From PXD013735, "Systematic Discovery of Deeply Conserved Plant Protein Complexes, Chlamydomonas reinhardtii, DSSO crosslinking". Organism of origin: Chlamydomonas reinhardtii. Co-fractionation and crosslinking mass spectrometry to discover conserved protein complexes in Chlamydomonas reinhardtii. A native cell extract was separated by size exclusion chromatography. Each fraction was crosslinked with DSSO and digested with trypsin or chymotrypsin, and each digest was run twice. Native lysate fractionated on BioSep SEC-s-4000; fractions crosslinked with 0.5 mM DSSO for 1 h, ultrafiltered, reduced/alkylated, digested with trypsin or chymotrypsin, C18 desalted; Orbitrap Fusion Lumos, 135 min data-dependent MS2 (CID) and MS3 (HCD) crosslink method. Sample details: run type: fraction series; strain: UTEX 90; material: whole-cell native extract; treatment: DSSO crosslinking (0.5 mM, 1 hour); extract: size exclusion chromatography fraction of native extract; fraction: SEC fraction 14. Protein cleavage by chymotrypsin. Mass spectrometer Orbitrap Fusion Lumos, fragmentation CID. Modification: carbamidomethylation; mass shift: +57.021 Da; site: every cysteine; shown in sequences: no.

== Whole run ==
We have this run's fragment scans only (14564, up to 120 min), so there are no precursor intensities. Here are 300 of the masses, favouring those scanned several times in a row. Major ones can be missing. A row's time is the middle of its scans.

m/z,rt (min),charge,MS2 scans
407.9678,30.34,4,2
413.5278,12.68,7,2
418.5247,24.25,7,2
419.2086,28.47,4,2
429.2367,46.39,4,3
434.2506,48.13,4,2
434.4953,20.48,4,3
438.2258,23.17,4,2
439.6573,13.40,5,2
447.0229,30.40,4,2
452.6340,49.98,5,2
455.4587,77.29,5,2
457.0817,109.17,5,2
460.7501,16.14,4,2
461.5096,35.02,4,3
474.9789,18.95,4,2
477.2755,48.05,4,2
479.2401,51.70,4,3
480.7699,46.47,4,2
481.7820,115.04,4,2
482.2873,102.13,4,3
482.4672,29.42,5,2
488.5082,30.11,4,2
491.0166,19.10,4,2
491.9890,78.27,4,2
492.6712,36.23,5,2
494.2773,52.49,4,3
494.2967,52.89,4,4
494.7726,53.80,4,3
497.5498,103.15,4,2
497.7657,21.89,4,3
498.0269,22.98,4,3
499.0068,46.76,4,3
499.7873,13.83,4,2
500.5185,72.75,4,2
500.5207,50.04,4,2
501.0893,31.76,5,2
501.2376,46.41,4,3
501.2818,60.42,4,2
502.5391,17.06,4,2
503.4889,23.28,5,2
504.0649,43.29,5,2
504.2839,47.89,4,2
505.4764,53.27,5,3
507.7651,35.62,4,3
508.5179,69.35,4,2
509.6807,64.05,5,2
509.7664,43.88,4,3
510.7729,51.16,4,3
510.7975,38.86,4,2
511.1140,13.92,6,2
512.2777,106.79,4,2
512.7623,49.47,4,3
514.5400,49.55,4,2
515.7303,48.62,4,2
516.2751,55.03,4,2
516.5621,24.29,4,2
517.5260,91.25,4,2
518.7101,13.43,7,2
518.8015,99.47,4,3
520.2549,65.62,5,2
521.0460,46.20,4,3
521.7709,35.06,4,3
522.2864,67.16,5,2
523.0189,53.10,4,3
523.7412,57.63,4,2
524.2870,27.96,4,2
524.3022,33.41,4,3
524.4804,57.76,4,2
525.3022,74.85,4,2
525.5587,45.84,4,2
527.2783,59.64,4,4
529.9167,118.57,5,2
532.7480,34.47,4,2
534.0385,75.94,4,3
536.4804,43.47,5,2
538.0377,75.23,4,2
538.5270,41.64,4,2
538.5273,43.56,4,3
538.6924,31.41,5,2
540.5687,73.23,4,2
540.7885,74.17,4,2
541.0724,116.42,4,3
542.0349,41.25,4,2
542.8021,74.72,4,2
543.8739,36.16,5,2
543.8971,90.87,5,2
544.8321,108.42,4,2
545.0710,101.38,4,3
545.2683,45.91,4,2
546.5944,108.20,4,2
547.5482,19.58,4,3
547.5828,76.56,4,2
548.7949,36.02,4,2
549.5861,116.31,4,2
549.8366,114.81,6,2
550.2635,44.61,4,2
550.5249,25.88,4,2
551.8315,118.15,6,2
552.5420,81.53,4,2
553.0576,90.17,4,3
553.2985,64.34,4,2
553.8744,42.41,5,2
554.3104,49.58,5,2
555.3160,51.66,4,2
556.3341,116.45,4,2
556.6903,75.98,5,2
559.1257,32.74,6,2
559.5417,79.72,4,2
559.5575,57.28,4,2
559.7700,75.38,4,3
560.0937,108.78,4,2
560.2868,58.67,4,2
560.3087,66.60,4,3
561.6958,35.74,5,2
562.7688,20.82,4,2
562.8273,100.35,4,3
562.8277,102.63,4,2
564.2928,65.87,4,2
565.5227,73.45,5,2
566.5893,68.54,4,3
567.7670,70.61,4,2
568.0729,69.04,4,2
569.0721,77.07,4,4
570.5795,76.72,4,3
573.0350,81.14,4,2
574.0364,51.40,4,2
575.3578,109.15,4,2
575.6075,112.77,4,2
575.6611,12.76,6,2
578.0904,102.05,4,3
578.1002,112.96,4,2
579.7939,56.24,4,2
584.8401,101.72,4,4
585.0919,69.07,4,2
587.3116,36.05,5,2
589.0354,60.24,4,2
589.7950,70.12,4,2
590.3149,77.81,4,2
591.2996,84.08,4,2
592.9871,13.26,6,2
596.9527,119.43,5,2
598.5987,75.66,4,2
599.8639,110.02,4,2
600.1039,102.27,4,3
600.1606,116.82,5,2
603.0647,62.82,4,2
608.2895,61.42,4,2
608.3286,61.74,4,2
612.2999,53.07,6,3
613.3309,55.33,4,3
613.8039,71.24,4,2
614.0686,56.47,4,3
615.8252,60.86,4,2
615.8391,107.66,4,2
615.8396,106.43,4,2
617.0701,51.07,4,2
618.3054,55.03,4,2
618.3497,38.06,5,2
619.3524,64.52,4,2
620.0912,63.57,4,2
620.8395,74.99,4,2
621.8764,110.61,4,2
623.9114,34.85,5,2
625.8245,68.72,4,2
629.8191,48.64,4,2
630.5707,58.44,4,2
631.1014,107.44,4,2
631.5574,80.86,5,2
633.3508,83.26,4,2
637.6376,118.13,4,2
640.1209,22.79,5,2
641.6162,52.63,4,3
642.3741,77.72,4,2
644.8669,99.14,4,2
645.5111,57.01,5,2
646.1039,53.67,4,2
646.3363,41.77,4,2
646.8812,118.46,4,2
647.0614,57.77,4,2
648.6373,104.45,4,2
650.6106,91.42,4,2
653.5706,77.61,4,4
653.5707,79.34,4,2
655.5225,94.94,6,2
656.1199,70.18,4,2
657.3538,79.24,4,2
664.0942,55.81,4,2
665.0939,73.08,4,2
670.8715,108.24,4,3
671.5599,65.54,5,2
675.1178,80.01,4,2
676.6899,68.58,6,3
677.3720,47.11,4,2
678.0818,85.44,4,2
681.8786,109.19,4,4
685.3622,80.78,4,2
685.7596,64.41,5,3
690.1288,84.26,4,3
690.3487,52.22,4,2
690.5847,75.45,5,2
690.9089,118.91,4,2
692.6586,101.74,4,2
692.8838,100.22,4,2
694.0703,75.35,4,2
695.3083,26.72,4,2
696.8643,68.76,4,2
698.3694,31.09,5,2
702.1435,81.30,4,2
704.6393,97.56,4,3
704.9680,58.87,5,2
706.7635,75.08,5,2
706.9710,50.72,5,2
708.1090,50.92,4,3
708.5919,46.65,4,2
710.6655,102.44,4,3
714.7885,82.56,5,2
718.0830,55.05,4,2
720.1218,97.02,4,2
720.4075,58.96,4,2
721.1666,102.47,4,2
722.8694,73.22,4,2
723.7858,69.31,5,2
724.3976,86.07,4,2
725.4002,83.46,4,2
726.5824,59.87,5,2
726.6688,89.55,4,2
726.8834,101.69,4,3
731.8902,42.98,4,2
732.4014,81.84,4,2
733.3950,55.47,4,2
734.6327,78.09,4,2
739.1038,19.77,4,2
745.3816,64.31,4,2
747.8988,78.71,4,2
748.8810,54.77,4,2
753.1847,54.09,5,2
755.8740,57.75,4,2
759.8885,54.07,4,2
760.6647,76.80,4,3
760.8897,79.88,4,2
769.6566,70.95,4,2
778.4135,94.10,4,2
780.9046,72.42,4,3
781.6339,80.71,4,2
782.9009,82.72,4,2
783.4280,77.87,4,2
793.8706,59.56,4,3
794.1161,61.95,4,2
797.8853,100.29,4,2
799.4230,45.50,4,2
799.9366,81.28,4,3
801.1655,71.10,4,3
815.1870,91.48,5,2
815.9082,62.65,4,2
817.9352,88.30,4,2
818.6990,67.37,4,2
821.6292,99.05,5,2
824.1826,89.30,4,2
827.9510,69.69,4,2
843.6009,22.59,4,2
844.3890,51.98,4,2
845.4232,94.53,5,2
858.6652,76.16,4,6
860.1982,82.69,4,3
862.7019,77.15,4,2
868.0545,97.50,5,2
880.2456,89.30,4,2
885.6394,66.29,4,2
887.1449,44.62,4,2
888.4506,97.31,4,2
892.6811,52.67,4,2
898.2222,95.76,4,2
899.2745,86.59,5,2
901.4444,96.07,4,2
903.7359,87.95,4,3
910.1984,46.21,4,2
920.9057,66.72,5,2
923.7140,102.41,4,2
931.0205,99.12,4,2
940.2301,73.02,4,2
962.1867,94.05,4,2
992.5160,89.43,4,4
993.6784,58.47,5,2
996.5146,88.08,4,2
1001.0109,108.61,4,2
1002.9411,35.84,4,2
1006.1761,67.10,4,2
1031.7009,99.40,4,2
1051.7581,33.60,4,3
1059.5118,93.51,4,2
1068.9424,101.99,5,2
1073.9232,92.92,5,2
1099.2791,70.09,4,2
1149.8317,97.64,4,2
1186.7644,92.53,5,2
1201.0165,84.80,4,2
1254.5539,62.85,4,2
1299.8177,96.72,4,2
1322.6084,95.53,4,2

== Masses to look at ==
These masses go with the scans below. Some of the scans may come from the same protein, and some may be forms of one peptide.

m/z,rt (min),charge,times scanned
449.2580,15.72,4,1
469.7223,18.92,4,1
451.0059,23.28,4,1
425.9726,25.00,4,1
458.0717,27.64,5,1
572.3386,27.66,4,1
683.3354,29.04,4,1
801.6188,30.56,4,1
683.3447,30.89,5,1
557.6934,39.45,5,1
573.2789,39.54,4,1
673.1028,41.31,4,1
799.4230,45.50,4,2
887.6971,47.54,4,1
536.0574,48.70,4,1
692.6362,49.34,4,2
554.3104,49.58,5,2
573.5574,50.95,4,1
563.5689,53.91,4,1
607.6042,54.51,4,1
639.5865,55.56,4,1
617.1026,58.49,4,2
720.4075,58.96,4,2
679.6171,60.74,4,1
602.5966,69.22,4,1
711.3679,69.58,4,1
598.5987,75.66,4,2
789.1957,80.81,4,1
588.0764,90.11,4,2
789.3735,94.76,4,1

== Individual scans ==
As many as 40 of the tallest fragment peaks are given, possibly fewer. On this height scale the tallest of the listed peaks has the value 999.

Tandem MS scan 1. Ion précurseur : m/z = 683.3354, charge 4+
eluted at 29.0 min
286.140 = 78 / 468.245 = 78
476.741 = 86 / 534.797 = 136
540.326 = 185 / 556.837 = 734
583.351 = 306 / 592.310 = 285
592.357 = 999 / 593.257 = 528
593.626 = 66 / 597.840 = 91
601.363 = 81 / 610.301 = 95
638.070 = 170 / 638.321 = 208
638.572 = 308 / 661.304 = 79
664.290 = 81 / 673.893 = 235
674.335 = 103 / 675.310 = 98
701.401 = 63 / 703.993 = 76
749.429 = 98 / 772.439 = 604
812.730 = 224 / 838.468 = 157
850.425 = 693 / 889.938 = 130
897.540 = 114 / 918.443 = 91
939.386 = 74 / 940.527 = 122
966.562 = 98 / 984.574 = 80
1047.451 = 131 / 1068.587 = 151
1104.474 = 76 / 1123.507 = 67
Peak assignments: 476.74 [b10^2] | 593.63 [y16^3] | 661.30 [b20^3] | 703.99 [b21^3] | 749.43 [y6] | 812.73 [b24^3] | 850.43 [b25^3] | 889.94 [y16^2] | 918.44 [y17^2]
Plausible peptides:
* PKAAPTEEAGPSGRTEDDTAQARVIY | toss-up, 60%

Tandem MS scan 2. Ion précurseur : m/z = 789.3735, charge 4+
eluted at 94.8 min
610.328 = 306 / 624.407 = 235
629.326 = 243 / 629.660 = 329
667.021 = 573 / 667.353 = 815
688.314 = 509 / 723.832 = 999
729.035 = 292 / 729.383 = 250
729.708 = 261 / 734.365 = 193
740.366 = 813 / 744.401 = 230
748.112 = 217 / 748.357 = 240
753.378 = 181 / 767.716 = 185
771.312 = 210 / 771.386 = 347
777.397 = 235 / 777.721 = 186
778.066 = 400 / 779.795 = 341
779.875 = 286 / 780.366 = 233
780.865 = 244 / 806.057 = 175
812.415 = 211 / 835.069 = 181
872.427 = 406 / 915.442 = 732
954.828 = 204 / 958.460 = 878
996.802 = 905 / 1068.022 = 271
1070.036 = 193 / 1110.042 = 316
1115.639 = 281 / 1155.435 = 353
Peak assignments: 629.33 [b17^3] | 629.66 [b17^3 isotope] | 667.02 [b18^3] | 667.35 [b18^3 isotope] | 729.04 [b20^3] | 872.43 [b24^3] | 915.44 [b25^3] | 958.46 [b26^3] | 996.80 [b27^3] | 1155.44 [y10]
Plausible peptides:
* KDVPSLEKM(ox)AGEIKDEVIDADDSLEEDF with an M+1 precursor | toss-up, 45%

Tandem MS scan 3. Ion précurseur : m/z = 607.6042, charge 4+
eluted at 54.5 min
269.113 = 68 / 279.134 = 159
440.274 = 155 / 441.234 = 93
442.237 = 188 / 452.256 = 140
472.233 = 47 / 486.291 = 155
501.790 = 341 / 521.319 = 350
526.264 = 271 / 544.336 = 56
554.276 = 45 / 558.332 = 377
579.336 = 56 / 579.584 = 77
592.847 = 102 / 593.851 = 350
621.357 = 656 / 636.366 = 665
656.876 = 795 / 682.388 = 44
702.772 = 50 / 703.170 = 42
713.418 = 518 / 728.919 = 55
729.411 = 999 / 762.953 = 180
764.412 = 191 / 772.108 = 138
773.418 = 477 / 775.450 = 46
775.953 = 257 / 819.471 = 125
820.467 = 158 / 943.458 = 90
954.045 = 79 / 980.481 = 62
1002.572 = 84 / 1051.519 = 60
Peak assignments: 452.26 [b9^2] | 486.29 [y9^2] | 501.79 [b10^2] | 521.32 [b5] | 558.33 [b11^2] | 579.34 [y23^4] | 579.58 [y23^4 isotope] | 592.85 [y11^2] | 593.85 [b12^2] | 621.36 [y12^2] | 636.37 [y19^3] | 656.88 [y13^2] | 713.42 [y14^2] | 728.92 [b15^2] | 729.41 [y22^3] | 762.95 [y15^2] | 772.11 [y23^3] | 820.47 [y16^2] | 954.05 [y19^2] | 1002.57 [b10]
Plausible peptides:
* IKAAHPGLDVIAGNVVTGAQARRL | very likely, 90%

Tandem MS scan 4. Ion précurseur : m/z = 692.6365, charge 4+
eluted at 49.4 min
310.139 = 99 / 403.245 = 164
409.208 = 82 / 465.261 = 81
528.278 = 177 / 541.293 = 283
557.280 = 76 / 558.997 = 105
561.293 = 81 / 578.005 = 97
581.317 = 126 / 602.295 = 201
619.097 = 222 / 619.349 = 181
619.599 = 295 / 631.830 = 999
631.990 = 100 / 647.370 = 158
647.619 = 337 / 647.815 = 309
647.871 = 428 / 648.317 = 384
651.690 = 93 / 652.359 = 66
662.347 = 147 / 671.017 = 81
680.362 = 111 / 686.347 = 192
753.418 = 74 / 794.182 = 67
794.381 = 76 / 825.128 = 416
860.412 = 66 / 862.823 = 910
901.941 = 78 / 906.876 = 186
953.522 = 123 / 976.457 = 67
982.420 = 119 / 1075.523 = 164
Peak assignments: 559.00 [b16^3] | 578.01 [b17^3] | 753.42 [b22^3] | 825.13 [b24^3] | 862.82 [b25^3]
Plausible peptides:
* KAKRHTPGFIVTPAVAGPNDTVSKLY | toss-up, 60%

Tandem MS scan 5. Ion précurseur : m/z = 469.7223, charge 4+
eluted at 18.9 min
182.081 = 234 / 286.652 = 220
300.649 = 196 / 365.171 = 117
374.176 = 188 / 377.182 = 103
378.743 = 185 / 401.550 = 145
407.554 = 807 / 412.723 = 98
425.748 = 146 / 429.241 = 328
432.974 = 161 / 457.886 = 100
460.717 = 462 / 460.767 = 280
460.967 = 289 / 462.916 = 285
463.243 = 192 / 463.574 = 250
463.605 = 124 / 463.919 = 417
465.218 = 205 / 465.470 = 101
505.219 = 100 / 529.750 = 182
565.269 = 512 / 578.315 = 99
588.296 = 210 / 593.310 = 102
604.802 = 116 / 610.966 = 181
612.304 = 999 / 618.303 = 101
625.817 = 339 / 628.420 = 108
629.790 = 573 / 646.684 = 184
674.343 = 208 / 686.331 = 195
Peak assignments: 182.08 [y1] | 300.65 [b6-18^2] | 365.17 [b7-18^2] | 374.18 [b7^2] | 377.18 [y10^3] | 457.89 [y12^3] | 465.22 [parent-18^4] | 465.47 [parent-17^4] | 505.22 [b5] | 529.75 [y9^2] | 565.27 [y10^2] | 618.30 [b6] | 629.79 [y11^2] | 686.33 [y12^2]
Plausible peptides:
* RGM(ox)GSLEAM(ox)AKGSETRY | very likely, 90%

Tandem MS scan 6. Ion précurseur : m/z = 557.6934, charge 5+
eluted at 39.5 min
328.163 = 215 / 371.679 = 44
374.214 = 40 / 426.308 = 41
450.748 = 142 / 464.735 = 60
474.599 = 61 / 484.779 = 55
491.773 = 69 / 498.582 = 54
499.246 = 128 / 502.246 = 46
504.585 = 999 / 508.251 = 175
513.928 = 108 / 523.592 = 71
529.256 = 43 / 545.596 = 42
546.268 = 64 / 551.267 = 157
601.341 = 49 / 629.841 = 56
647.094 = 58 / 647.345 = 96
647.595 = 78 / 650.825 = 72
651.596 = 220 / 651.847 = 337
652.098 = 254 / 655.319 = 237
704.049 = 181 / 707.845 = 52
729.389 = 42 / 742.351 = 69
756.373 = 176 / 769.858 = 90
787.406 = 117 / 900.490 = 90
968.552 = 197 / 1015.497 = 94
Peak assignments: 546.27 [b4] | 655.32 [y5] | 704.05 [y19^3]
Plausible peptides:
* REM(ox)IESGVIKLGDKRGESKCTLVY | toss-up, 60%

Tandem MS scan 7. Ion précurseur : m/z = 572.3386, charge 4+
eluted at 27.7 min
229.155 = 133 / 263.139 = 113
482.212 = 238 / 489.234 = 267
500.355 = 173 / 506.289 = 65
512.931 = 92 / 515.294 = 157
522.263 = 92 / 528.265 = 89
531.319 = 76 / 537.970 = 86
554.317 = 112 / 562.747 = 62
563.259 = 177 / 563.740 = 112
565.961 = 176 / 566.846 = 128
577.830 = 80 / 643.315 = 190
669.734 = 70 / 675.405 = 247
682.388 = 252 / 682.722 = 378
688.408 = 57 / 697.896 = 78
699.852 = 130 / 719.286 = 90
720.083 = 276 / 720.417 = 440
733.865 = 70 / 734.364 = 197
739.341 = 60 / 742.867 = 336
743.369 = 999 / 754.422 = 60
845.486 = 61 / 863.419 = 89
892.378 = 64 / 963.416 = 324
Peak assignments: 263.14 [y2] | 566.85 [y10^2] | 577.83 [b12^2] | 675.41 [b20^3] | 682.39 [y20^3] | 682.72 [y20^3 isotope] | 688.41 [y12^2] | 720.08 [y21^3] | 720.42 [y21^3 isotope] | 845.49 [y16^2]
Plausible peptides:
* KIAQGVSGAVKDKGSIRKTVPF | very likely, 90%

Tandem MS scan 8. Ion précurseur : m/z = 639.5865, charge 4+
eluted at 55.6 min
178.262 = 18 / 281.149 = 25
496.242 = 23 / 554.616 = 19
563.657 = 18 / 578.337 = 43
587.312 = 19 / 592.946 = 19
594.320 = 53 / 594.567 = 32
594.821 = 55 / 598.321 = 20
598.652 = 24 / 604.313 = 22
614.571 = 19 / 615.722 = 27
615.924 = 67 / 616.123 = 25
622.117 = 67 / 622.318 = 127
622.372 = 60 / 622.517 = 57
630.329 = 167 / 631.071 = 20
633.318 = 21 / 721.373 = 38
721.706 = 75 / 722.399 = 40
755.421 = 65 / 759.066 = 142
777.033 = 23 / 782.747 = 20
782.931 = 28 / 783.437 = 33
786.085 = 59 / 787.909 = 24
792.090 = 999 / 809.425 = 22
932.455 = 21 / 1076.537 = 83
Peak assignments: 281.15 [y2] | 496.24 [b9^2] | 554.62 [b15^3] | 721.37 [b20^3] | 721.71 [b20^3 isotope] | 759.07 [b21^3] | 782.93 [y14^2] | 783.44 [y14^2 isotope] | 787.91 [b14^2] | 792.09 [b22^3] | 932.46 [b17^2]
Plausible peptides:
* TEM(ox)KESGVIVEKNLSDSKVALVY | very likely, 90%

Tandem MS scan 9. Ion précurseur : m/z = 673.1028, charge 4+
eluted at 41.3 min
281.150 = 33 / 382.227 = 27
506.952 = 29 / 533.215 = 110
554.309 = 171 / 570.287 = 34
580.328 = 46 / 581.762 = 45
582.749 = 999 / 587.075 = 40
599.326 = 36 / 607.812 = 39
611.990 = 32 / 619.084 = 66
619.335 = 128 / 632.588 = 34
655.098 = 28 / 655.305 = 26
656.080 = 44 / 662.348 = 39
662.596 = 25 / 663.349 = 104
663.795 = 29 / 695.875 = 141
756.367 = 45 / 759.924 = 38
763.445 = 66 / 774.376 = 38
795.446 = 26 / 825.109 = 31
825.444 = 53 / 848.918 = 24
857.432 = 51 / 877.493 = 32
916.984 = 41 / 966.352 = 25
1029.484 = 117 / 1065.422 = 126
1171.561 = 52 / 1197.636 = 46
Peak assignments: 281.15 [y2] | 382.23 [y6^2] | 506.95 [y13^3] | 554.31 [y15^3] | 619.08 [y22^4] | 619.34 [y22^4 isotope] | 695.88 [y12^2] | 759.92 [y13^2] | 763.45 [y6] | 795.45 [y14^2] | 825.11 [y22^3] | 825.44 [y22^3 isotope] | 848.92 [b16-17^2] | 857.43 [b7] | 877.49 [y7] | 916.98 [y17^2] | 1029.48 [b9] | 1171.56 [b11]
Plausible peptides:
* TDEERLIGDAAKNQATVNPKRTVY | very likely, 90%

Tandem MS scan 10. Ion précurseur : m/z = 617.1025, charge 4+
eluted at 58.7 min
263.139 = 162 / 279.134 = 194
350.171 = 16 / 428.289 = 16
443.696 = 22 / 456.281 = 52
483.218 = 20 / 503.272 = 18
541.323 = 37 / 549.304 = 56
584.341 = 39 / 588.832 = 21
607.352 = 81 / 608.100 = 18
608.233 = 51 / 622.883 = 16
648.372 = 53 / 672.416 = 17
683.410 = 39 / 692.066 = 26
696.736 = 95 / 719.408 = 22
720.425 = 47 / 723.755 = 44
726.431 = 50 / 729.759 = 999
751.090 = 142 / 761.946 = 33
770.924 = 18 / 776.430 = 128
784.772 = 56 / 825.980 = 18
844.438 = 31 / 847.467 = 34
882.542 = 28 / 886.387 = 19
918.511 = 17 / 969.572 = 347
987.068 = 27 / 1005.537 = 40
Peak assignments: 279.13 [y2] | 541.32 [y15^3] | 588.83 [y22^4] | 696.74 [b20^3] | 726.43 [y13^2] | 729.76 [b21^3] | 751.09 [y21^3] | 761.95 [y14^2] | 770.92 [b15^2] | 784.77 [y22^3] | 844.44 [b8]
Plausible peptides:
* ITSAKEVDVANGARKAIIIHVPY | very likely, 90%

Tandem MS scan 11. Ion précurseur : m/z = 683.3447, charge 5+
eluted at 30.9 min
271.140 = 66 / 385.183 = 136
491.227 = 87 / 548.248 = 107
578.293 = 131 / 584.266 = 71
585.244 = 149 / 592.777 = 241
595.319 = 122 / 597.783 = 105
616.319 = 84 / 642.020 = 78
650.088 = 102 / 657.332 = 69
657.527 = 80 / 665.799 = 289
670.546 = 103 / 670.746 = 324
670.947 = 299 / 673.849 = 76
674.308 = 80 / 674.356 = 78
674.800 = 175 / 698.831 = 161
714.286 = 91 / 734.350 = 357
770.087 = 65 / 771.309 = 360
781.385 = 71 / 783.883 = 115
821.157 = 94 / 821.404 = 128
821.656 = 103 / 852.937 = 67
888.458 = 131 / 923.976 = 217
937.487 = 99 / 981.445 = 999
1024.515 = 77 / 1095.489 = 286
Peak assignments: 616.32 [y16^3] | 670.55 [parent-64^5] | 670.75 [parent-64^5 isotope] | 670.95 [parent-64^5 2nd isotope] | 698.83 [b14^2] | 734.35 [b15^2] | 783.88 [b16^2] | 852.94 [y14^2] | 888.46 [y15^2] | 923.98 [y16^2]
Plausible peptides:
* ERSNTPGARGAPSDAVAAEQEKERANRM(ox)ATIL | toss-up, 60%

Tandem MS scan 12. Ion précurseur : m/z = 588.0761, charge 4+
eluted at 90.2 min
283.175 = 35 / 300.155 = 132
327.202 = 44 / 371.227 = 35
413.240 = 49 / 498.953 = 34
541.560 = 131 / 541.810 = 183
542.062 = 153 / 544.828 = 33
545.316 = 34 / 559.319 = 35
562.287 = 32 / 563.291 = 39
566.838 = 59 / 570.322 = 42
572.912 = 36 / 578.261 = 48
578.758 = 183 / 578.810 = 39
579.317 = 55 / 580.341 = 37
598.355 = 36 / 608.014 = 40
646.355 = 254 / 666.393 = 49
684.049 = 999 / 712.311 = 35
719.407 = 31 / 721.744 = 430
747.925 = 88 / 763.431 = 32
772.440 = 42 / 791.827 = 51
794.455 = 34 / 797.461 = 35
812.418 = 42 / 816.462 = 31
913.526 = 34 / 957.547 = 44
Peak assignments: 300.16 [b3] | 413.24 [b4] | 498.95 [y12^3] | 541.56 [y18^4] | 541.81 [y18^4 isotope] | 542.06 [y18^4 2nd isotope] | 559.32 [y19^4] | 608.01 [y15^3] | 646.36 [y16^3] | 666.39 [y11^2] | 684.05 [y17^3] | 721.74 [y18^3] | 747.93 [y12^2] | 797.46 [y13^2]
Plausible peptides:
* DAILDDLVYPTEIVGKRIRY | very likely, 90%

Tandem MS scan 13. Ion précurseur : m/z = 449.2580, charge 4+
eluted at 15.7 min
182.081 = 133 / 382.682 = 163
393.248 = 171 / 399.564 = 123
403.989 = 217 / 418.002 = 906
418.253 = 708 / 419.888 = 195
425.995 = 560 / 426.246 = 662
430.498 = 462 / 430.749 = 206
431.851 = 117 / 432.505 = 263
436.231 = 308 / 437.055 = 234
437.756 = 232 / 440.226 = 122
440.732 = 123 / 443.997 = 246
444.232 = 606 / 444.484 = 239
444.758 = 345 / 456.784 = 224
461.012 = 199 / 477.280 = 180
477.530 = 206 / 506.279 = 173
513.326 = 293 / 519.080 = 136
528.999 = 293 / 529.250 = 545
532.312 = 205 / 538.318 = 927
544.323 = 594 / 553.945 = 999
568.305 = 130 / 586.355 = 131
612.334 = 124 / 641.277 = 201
Peak assignments: 182.08 [y1] | 426.25 [b4-17] | 444.76 [parent-18^4] | 456.78 [b8^2] | 513.33 [b9^2] | 538.32 [b14^3] | 612.33 [y10^2] | 641.28 [y5]
Plausible peptides:
* AKRSKVEIIKEKSDY | very likely, 90%

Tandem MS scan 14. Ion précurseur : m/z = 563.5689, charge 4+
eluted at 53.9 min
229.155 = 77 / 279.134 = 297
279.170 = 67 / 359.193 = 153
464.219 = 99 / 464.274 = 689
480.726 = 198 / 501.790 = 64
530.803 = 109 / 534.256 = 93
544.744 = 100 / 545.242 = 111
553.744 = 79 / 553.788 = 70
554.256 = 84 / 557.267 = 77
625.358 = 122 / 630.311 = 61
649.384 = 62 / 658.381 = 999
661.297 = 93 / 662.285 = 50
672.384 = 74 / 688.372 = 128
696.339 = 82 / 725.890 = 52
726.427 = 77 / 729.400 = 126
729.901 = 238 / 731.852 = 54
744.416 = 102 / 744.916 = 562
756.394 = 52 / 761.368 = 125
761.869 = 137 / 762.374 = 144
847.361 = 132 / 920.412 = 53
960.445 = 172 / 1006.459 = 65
Compared with scan 10, this peptide measures about 214.13 Da lighter. Shared peaks include that scan's y2 and y13^2. Shifted by that mass, divided by the ion's charge: that scan's b8 to 630.31 (b6 here), b20^3 to 625.36 (b18^3 here), b21^3 to 658.38 (b19^3 here).
Peak assignments: 279.13 [y2] | 625.36 [b18^3] | 630.31 [b6] | 658.38 [b19^3] | 726.43 [y13^2]
Plausible peptides:
* SAKEVDVANGARKAIIIHVPY | toss-up, 60%

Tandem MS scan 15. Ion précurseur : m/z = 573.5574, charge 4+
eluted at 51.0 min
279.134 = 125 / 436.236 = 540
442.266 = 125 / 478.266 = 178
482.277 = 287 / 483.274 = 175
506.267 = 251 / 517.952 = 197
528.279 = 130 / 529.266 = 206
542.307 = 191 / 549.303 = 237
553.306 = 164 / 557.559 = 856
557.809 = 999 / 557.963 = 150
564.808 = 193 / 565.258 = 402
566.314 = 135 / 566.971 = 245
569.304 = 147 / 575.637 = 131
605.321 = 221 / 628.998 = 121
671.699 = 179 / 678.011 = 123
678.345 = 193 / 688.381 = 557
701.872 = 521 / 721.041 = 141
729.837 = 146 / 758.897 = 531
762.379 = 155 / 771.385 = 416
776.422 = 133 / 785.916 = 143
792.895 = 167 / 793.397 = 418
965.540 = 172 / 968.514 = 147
Peak assignments: 279.13 [y2] | 436.24 [y9-18^2] | 478.27 [y4] | 549.30 [y5] | 557.56 [parent-64^4] | 557.81 [parent-64^4 isotope] | 557.96 [b16^3] | 566.31 [b10^2] | 569.30 [parent-17^4] | 605.32 [b18^3] | 629.00 [b19^3] | 671.70 [b20^3] | 701.87 [b13^2] | 785.92 [b15^2]
Plausible peptides:
* TKM(ox)RVDTGILGVDPATAAAKPY | very likely, 90%

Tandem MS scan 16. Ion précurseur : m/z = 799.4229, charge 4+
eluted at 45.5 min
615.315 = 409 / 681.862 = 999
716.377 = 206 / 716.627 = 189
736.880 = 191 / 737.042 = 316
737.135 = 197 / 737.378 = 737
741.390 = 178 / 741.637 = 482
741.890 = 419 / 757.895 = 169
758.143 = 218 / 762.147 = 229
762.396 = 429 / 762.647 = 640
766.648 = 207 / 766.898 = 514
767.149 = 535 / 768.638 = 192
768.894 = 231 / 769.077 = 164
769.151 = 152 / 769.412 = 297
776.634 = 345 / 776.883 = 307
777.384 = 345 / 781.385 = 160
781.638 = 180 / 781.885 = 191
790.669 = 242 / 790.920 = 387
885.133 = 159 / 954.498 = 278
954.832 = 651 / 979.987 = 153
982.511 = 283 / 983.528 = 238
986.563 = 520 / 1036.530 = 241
Peak assignments: 615.32 [b11^2] | 716.38 [y7-17] | 736.88 [b14^2] | 737.04 [b21^3] | 737.38 [b21^3 isotope] | 776.88 [b15-17^2] | 777.38 [b15-17^2 isotope] | 954.50 [b27^3] | 954.83 [b27^3 isotope] | 979.99 [b19^2] | 983.53 [y19^2] | 986.56 [y9] | 1036.53 [b20^2]
Plausible peptides:
* SAVREERKASDGSVPGFGQLHPRTQGITTL | toss-up, 60%

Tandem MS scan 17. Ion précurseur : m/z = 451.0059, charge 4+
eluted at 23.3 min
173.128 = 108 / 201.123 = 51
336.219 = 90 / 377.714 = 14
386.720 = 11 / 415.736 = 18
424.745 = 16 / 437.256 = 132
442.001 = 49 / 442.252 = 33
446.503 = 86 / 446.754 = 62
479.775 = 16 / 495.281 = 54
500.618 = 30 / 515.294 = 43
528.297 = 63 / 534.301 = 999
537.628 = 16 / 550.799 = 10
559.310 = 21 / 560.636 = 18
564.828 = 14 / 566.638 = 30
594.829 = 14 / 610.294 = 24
Peak assignments: 173.13 [a2] | 201.12 [b2] | 377.71 [b8-18^2] | 386.72 [b8^2] | 446.50 [parent-18^4] | 446.75 [parent-17^4] | 479.78 [y9^2] | 500.62 [y15^3] | 515.29 [b5] | 534.30 [y16^3] | 564.83 [y11^2]
Plausible peptides:
* SITGRGTVATGRVERGAL | very likely, 90%

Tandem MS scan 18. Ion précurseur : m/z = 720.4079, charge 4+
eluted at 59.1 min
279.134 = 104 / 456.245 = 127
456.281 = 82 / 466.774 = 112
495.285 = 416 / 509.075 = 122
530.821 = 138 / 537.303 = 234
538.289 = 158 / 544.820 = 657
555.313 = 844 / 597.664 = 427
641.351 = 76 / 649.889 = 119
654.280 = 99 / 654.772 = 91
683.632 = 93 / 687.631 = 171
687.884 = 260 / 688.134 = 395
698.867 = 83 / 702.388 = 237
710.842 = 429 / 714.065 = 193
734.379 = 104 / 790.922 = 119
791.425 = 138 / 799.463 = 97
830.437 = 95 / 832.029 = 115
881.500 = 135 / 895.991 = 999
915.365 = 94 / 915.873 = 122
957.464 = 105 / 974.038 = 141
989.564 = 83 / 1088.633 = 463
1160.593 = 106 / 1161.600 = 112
Peak assignments: 466.77 [b9^2] | 495.29 [b10^2] | 544.82 [b11^2] | 597.66 [y18^3] | 641.35 [y13^2] | 649.89 [b13^2] | 698.87 [y14^2] | 714.07 [b22^3] | 734.38 [y15^2] | 790.92 [y16^2] | 791.43 [y16^2 isotope] | 799.46 [b16^2] | 881.50 [y27^3] | 895.99 [y18^2] | 974.04 [y20^2] | 989.56 [b10] | 1088.63 [b11]
Plausible peptides:
* HVARVANALGVPIIADGGVQNSGHITKAL | very likely, 90%

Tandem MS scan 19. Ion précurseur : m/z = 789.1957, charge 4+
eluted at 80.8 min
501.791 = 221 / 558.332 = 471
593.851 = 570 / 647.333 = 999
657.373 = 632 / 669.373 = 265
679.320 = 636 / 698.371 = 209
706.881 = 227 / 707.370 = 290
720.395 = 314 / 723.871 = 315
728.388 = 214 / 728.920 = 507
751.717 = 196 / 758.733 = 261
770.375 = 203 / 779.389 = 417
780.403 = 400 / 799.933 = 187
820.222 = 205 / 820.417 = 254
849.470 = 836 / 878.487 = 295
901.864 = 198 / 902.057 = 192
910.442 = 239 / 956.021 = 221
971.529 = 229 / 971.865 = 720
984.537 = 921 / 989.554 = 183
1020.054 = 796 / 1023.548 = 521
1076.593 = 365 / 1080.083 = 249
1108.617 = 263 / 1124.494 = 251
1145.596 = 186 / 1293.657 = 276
Relative to scan 3, this peptide measures about 726.37 Da heavier. The peaks in common include that scan's b10^2, b11^2, b12^2 and b15^2. Moved by the same mass, divided by the ion's charge: scan 3's y9^2 to 849.47 (y17^2 here), y11^2 to 956.02 (y19^2 here), y12^2 to 984.54 (y20^2 here), y13^2 to 1020.05 (y21^2 here), y14^2 to 1076.59 (y22^2 here).
Peak assignments: 501.79 [b10^2] | 558.33 [b11^2] | 593.85 [b12^2] | 728.92 [b15^2] | 799.93 [y16^2] | 849.47 [y17^2] | 878.49 [y27^3] | 956.02 [y19^2] | 971.53 [y30^3] | 971.87 [y30^3 isotope] | 984.54 [y20^2] | 1020.05 [y21^2] | 1076.59 [y22^2]
Plausible peptides:
* IKAAHPGLDVIAGNVVTGAQARRLIEAGADGL | very likely, 90%

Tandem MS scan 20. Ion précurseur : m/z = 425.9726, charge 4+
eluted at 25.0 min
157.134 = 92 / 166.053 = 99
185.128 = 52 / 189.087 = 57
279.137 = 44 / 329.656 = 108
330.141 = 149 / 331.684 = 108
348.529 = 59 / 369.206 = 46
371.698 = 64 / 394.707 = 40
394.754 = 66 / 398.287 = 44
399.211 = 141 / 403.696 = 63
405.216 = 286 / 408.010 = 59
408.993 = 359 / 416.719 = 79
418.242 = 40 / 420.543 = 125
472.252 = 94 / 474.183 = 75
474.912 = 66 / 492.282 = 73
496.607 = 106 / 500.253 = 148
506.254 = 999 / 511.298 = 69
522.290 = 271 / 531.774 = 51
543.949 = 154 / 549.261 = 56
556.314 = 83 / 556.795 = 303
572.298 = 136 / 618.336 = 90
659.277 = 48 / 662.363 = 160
Peak assignments: 157.13 [a2] | 185.13 [b2] | 329.66 [b6^2] | 348.53 [y10^3] | 474.18 [internal-DKDD] | 506.25 [y14^3] | 522.29 [y10^2] | 543.95 [y15^3]
Plausible peptides:
* ALDKDDPAKEDSVKGL | very likely, 90%

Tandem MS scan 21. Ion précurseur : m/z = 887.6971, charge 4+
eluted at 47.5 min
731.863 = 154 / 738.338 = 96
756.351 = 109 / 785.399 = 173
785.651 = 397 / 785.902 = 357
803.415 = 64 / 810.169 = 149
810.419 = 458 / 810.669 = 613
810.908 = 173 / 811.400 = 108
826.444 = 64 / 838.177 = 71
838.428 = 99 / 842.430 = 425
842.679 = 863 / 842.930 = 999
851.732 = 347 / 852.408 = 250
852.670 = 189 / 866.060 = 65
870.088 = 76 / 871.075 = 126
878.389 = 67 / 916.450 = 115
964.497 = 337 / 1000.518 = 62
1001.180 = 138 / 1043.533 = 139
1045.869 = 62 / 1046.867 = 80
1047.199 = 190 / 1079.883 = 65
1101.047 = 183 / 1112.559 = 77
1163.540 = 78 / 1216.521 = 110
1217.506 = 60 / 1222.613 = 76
Peak assignments: 731.86 [b15^2] | 842.93 [y15-17^2] | 964.50 [y17^2] | 1001.18 [b30^3] | 1043.53 [y19^2] | 1046.87 [b31^3] | 1047.20 [b31^3 isotope] | 1079.88 [b32^3] | 1101.05 [y20^2]
Plausible peptides:
* AAAGGSVGKKYDEIDSAPEEKARGITINTAHVEY | toss-up, 60%

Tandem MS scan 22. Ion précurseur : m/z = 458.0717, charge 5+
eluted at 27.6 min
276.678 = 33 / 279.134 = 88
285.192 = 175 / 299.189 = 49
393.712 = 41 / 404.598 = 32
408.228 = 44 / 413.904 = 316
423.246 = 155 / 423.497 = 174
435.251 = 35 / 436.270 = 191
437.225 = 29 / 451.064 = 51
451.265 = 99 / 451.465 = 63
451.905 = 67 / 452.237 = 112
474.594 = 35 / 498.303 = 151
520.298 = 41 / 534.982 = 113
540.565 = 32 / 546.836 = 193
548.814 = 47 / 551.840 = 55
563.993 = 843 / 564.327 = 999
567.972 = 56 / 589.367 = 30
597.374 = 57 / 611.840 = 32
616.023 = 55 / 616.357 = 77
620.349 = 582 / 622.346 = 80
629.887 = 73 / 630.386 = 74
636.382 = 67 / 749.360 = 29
Peak assignments: 299.19 [b6^2] | 498.30 [b5] | 534.98 [y15^3] | 563.99 [y16^3] | 564.33 [y16^3 isotope] | 597.37 [b6] | 616.02 [y18^3] | 616.36 [y18^3 isotope]
Plausible peptides:
* KIAQGVSGAVKDKGSIRKTVPF | toss-up, 60%

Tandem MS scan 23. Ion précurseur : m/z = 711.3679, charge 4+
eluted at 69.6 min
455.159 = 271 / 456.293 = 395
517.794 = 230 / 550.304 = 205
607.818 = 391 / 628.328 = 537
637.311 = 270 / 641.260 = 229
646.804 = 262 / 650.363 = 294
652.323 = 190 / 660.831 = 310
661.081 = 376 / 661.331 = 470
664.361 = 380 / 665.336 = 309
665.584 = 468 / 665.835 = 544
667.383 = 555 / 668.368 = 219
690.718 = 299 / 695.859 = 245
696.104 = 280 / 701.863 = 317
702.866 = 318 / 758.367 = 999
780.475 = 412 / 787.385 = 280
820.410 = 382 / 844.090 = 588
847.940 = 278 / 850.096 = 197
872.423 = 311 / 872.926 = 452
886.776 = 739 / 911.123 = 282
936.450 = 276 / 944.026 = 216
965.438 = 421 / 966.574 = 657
Peak assignments: 550.30 [b10^2] | 607.82 [b11^2] | 637.31 [y10^2] | 664.36 [b12^2] | 665.34 [y23^4] | 665.58 [y23^4 isotope] | 665.84 [y23^4 2nd isotope] | 758.37 [y13^2] | 787.39 [y20^3] | 820.41 [y21^3] | 844.09 [y22^3] | 850.10 [b23^3] | 872.42 [y15^2] | 872.93 [y15^2 isotope] | 886.78 [y23^3] | 936.45 [y16^2]
Plausible peptides:
* LAQAVRQGFQDIGANSIKM(ox)AREM(ox)LY | very likely, 90%

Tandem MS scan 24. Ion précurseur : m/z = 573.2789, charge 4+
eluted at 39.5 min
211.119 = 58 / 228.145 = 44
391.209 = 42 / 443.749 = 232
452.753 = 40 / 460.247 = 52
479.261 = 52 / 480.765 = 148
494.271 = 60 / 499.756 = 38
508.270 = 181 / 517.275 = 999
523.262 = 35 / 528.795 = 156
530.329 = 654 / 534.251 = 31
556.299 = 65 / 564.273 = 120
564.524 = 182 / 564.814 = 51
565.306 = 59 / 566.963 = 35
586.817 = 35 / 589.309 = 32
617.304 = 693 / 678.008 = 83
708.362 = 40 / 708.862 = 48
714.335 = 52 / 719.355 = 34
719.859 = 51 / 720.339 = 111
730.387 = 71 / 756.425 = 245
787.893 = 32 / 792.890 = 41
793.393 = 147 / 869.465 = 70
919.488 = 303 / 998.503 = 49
Peak assignments: 586.82 [y12-18^2] | 708.36 [y14-18^2] | 708.86 [y14-17^2] | 714.34 [b13^2] | 720.34 [b21^3] | 787.89 [y16-17^2]
Plausible peptides:
* AHVDFESADQAQKATSKAGSEL | toss-up, 60%

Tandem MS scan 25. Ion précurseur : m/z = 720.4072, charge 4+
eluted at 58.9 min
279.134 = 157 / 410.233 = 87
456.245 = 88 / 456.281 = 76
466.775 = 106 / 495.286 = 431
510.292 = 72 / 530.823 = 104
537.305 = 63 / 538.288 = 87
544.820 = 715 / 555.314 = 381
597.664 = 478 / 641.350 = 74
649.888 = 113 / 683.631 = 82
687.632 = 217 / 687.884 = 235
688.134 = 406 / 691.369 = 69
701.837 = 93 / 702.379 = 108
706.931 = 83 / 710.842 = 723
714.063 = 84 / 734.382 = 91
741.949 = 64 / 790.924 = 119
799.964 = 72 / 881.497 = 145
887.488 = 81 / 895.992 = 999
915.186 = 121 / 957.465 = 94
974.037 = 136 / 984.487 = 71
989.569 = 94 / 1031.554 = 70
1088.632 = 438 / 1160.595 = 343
Same precursor as scan 18 and at about the same time. Recurring here: scan 18's b22^3, y13^2, y15^2, y16^2, y18^2, y18^3, y20^2 and y27^3.
Peak assignments: 410.23 [b8^2] | 466.78 [b9^2] | 495.29 [b10^2] | 510.29 [internal-PIIAD] | 544.82 [b11^2] | 597.66 [y18^3] | 641.35 [y13^2] | 649.89 [b13^2] | 714.06 [b22^3] | 734.38 [y15^2] | 741.95 [b15^2] | 790.92 [y16^2] | 881.50 [y27^3] | 895.99 [y18^2] | 974.04 [y20^2] | 989.57 [b10] | 1088.63 [b11]
Plausible peptides:
* HVARVANALGVPIIADGGVQNSGHITKAL | very likely, 90%

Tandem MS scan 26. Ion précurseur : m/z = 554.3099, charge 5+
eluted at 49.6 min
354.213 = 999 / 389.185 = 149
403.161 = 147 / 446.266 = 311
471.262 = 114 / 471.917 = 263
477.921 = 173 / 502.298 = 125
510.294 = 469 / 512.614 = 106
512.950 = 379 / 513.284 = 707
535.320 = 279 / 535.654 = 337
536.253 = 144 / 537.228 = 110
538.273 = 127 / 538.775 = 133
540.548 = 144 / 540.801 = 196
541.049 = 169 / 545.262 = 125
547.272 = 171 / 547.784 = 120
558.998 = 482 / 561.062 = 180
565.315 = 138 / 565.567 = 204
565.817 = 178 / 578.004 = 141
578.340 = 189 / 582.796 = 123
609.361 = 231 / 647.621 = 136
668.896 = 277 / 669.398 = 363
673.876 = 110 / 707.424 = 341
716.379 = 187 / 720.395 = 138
Peak assignments: 446.27 [b12^3] | 502.30 [b14^3] | 510.29 [y4] | 535.32 [b15^3] | 535.65 [b15^3 isotope] | 538.27 [y10-18^2] | 538.78 [y10-18^2 isotope] | 559.00 [b16^3] | 578.00 [b17^3] | 578.34 [b17^3 isotope] | 582.80 [y11^2] | 609.36 [y5] | 668.90 [b12^2] | 669.40 [b12^2 isotope] | 716.38 [y14^2] | 720.40 [b21^3]
Plausible peptides:
* KAKRHTPGFIVTPAVAGPNDTVSKLY | very likely, 90%

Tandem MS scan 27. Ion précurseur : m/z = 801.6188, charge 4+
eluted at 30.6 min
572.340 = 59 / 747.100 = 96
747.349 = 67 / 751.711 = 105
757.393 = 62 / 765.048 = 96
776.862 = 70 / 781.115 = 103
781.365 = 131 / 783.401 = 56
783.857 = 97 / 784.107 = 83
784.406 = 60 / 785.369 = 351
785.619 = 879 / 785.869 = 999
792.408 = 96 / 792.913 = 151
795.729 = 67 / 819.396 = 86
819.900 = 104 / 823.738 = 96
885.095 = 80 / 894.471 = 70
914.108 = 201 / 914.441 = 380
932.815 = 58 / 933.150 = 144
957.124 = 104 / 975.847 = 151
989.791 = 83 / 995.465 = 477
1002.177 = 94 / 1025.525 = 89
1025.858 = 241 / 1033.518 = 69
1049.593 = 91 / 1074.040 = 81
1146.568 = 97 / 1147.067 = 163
Peak assignments: 785.37 [parent-64^4] | 785.62 [parent-64^4 isotope] | 785.87 [parent-64^4 2nd isotope] | 819.40 [y14^2] | 819.90 [y14^2 isotope] | 885.10 [y23^3] | 914.11 [y24^3] | 914.44 [y24^3 isotope] | 957.12 [y25^3] | 995.47 [y26^3]
Plausible peptides:
* AM(ox)DESNATCGKRLDSIGVENTEENRRAY with an M+1 precursor | toss-up, 60%

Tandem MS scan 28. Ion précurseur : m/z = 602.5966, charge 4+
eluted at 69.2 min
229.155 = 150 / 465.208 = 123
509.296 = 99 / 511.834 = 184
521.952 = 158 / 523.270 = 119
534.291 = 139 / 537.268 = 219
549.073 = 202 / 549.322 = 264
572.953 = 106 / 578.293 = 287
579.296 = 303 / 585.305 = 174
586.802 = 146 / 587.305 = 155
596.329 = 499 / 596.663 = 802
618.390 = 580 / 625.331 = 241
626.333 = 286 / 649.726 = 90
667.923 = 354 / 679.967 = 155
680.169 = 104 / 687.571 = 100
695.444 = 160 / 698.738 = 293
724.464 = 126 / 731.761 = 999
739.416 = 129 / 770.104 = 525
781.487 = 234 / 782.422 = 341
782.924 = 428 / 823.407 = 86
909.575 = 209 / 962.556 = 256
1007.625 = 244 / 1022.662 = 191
Peak assignments: 229.16 [y2] | 537.27 [b9^2] | 549.07 [y20^4] | 549.32 [y20^4 isotope] | 578.29 [b10-17^2] | 586.80 [b10^2] | 587.31 [b10^2 isotope] | 618.39 [y12^2] | 649.73 [y18^3] | 667.92 [y13^2] | 698.74 [y19^3] | 724.46 [y14^2] | 731.76 [y20^3] | 770.10 [y21^3] | 781.49 [y15^2]
Plausible peptides:
* VDVM(ox)KEQNIVPGIKVDKGLVPL | very likely, 90%

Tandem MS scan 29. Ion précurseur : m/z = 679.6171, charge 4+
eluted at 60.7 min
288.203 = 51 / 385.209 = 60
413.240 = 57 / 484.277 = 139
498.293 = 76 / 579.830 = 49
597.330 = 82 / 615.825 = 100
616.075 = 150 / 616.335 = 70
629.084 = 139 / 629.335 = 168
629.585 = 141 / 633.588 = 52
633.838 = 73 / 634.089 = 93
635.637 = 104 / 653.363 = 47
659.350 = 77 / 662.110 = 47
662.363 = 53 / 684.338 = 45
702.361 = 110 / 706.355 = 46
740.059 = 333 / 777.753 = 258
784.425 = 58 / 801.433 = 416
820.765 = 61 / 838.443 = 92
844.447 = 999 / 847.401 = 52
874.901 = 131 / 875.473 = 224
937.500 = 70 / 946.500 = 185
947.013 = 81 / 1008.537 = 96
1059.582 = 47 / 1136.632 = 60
Peak assignments: 385.21 [b4] | 498.29 [b5] | 633.59 [y21^4] | 633.84 [y21^4 isotope] | 634.09 [y21^4 2nd isotope] | 659.35 [y16^3] | 702.36 [y17^3] | 740.06 [y18^3] | 777.75 [y19^3] | 801.43 [y20^3] | 844.45 [y21^3] | 947.01 [b17^2]
Plausible peptides:
* ALEALIENPKTQRGENKWVDKIY | very likely, 90%

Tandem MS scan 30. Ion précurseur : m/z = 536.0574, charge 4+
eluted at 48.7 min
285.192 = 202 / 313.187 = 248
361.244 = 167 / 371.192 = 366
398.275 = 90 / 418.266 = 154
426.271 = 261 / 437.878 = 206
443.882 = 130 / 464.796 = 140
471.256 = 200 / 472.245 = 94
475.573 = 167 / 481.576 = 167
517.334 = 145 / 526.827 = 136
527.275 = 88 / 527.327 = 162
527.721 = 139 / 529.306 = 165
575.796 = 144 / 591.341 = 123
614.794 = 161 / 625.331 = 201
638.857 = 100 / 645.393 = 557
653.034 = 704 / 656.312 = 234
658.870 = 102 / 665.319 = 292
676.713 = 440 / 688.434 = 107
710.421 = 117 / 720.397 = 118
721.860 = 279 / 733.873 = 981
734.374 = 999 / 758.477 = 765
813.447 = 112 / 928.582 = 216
Peak assignments: 575.80 [y10^2] | 591.34 [y16^3] | 625.33 [y11^2] | 653.03 [y18^3] | 676.71 [y19^3]
Plausible peptides:
* IAGQPVKVVVGIRNEAAEKY | very likely, 90%

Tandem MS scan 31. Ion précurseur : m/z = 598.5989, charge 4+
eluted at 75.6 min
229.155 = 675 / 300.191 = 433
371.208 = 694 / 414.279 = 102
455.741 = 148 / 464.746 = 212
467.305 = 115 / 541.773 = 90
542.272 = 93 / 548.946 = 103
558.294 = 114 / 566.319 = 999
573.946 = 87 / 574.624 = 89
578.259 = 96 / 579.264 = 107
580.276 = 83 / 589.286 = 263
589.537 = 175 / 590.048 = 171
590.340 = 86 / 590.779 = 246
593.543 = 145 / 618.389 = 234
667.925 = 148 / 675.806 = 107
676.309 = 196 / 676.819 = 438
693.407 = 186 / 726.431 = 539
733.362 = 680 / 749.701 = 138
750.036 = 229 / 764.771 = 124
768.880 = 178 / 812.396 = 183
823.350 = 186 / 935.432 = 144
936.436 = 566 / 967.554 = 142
Compared with scan 28, this peptide measures about 15.99 Da lighter. Recurring here: scan 28's y2, y12^2 and y13^2. Moved by the same mass, divided by the ion's charge: that scan's y19^3 to 693.41, y20^3 to 726.43, y21^3 to 764.77.
Peak assignments: 229.16 [y2] | 618.39 [y12^2] | 667.93 [y13^2] | 693.41 [y19^3] | 726.43 [y20^3] | 764.77 [y21^3] | 812.40 [b7-18]
Plausible peptides:
* VDVMKEQNIVPGIKVDKGLVPL | very likely, 90%

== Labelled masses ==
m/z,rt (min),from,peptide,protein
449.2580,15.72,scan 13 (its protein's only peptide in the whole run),AKRSKVEIIKEKSDY,Uncharacterized protein (A0A2K3DGU2) (rests on one peptide)
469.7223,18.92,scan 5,RGM(ox)GSLEAM(ox)AKGSETRY,Inosine-5'-monophosphate dehydrogenase (A8JAP7)
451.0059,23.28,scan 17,SITGRGTVATGRVERGAL,tufA
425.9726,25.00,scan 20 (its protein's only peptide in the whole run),ALDKDDPAKEDSVKGL,Uncharacterized protein (A8I5A0) (rests on one peptide)
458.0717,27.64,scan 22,KIAQGVSGAVKDKGSIRKTVPF (uncertain),"Inosine-5'-monophosphate dehydrogenase (A8JAP7), if the peptide is right"
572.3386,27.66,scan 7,KIAQGVSGAVKDKGSIRKTVPF,Inosine-5'-monophosphate dehydrogenase (A8JAP7)
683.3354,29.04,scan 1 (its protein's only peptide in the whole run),PKAAPTEEAGPSGRTEDDTAQARVIY (uncertain),"Uncharacterized protein (A8J450), if the peptide is right (rests on one peptide)"
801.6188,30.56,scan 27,AM(ox)DESNATCGKRLDSIGVENTEENRRAY with an M+1 precursor (uncertain),"ALDCHL, if the peptide is right"
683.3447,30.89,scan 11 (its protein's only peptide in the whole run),ERSNTPGARGAPSDAVAAEQEKERANRM(ox)ATIL (uncertain),"Eukaryotic translation initiation factor 3 subunit A (A0A2K3CZ51), if the peptide is right (rests on one peptide)"
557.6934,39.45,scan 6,REM(ox)IESGVIKLGDKRGESKCTLVY (uncertain),"ATP2, if the peptide is right"
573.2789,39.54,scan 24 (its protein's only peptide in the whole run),AHVDFESADQAQKATSKAGSEL (uncertain),"RRM domain-containing protein (A0A2K3DNK6), if the peptide is right (rests on one peptide)"
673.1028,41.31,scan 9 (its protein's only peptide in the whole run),TDEERLIGDAAKNQATVNPKRTVY,Uncharacterized protein (A8I7T8) (rests on one peptide)
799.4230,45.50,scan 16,SAVREERKASDGSVPGFGQLHPRTQGITTL (uncertain),"Ppx1, if the peptide is right"
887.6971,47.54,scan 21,AAAGGSVGKKYDEIDSAPEEKARGITINTAHVEY (uncertain),"tufA, if the peptide is right"
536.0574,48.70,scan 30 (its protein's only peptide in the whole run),IAGQPVKVVVGIRNEAAEKY,Translocon-associated protein subunit alpha (A8JE83) (rests on one peptide)
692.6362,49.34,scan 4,KAKRHTPGFIVTPAVAGPNDTVSKLY (uncertain),"Inosine-5'-monophosphate dehydrogenase (A8JAP7), if the peptide is right"
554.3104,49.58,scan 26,KAKRHTPGFIVTPAVAGPNDTVSKLY,Inosine-5'-monophosphate dehydrogenase (A8JAP7)
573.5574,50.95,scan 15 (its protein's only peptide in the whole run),TKM(ox)RVDTGILGVDPATAAAKPY,STA6 (rests on one peptide)
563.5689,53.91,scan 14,SAKEVDVANGARKAIIIHVPY (uncertain),"40S ribosomal protein S7 (A8JGI9), if the peptide is right"
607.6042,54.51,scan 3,IKAAHPGLDVIAGNVVTGAQARRL,Inosine-5'-monophosphate dehydrogenase (A8JAP7)
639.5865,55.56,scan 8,TEM(ox)KESGVIVEKNLSDSKVALVY,atpB
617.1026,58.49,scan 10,ITSAKEVDVANGARKAIIIHVPY,40S ribosomal protein S7 (A8JGI9)
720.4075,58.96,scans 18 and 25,HVARVANALGVPIIADGGVQNSGHITKAL,Inosine-5'-monophosphate dehydrogenase (A8JAP7)
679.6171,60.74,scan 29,ALEALIENPKTQRGENKWVDKIY,tufA
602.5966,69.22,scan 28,VDVM(ox)KEQNIVPGIKVDKGLVPL,ALDCHL
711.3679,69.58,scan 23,LAQAVRQGFQDIGANSIKM(ox)AREM(ox)LY,Inosine-5'-monophosphate dehydrogenase (A8JAP7)
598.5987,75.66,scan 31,VDVMKEQNIVPGIKVDKGLVPL,ALDCHL
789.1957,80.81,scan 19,IKAAHPGLDVIAGNVVTGAQARRLIEAGADGL,Inosine-5'-monophosphate dehydrogenase (A8JAP7)
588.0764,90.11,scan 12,DAILDDLVYPTEIVGKRIRY,40S ribosomal protein S7 (A8JGI9)
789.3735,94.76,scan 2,KDVPSLEKM(ox)AGEIKDEVIDADDSLEEDF with an M+1 precursor (only a guess),"ATP2, if the peptide is right"

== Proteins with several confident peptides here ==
- Scans 3, 5, 7, 18, 19, 23, 25 and 26: 7 peptides of Inosine-5'-monophosphate dehydrogenase (CHLRE_14g614300v5, A8JAP7). These scans cover residues 101-126, 285-316, 344-372, 407-423 and 431-477 of its 507 residues. Scans 4 and 22 may belong here too.
- Scans 10 and 12: 2 peptides of 40S ribosomal protein S7 (CHLRE_12g498900v5, A8JGI9). These scans cover residues 47-69 and 126-145 of its 194 residues. Scan 14 may belong here too.
- Scans 17 and 29: 2 peptides of Elongation factor Tu, chloroplastic (tufA, P17746). These scans cover residues 178-200 and 230-247 of its 418 residues. Scan 21 may belong here too.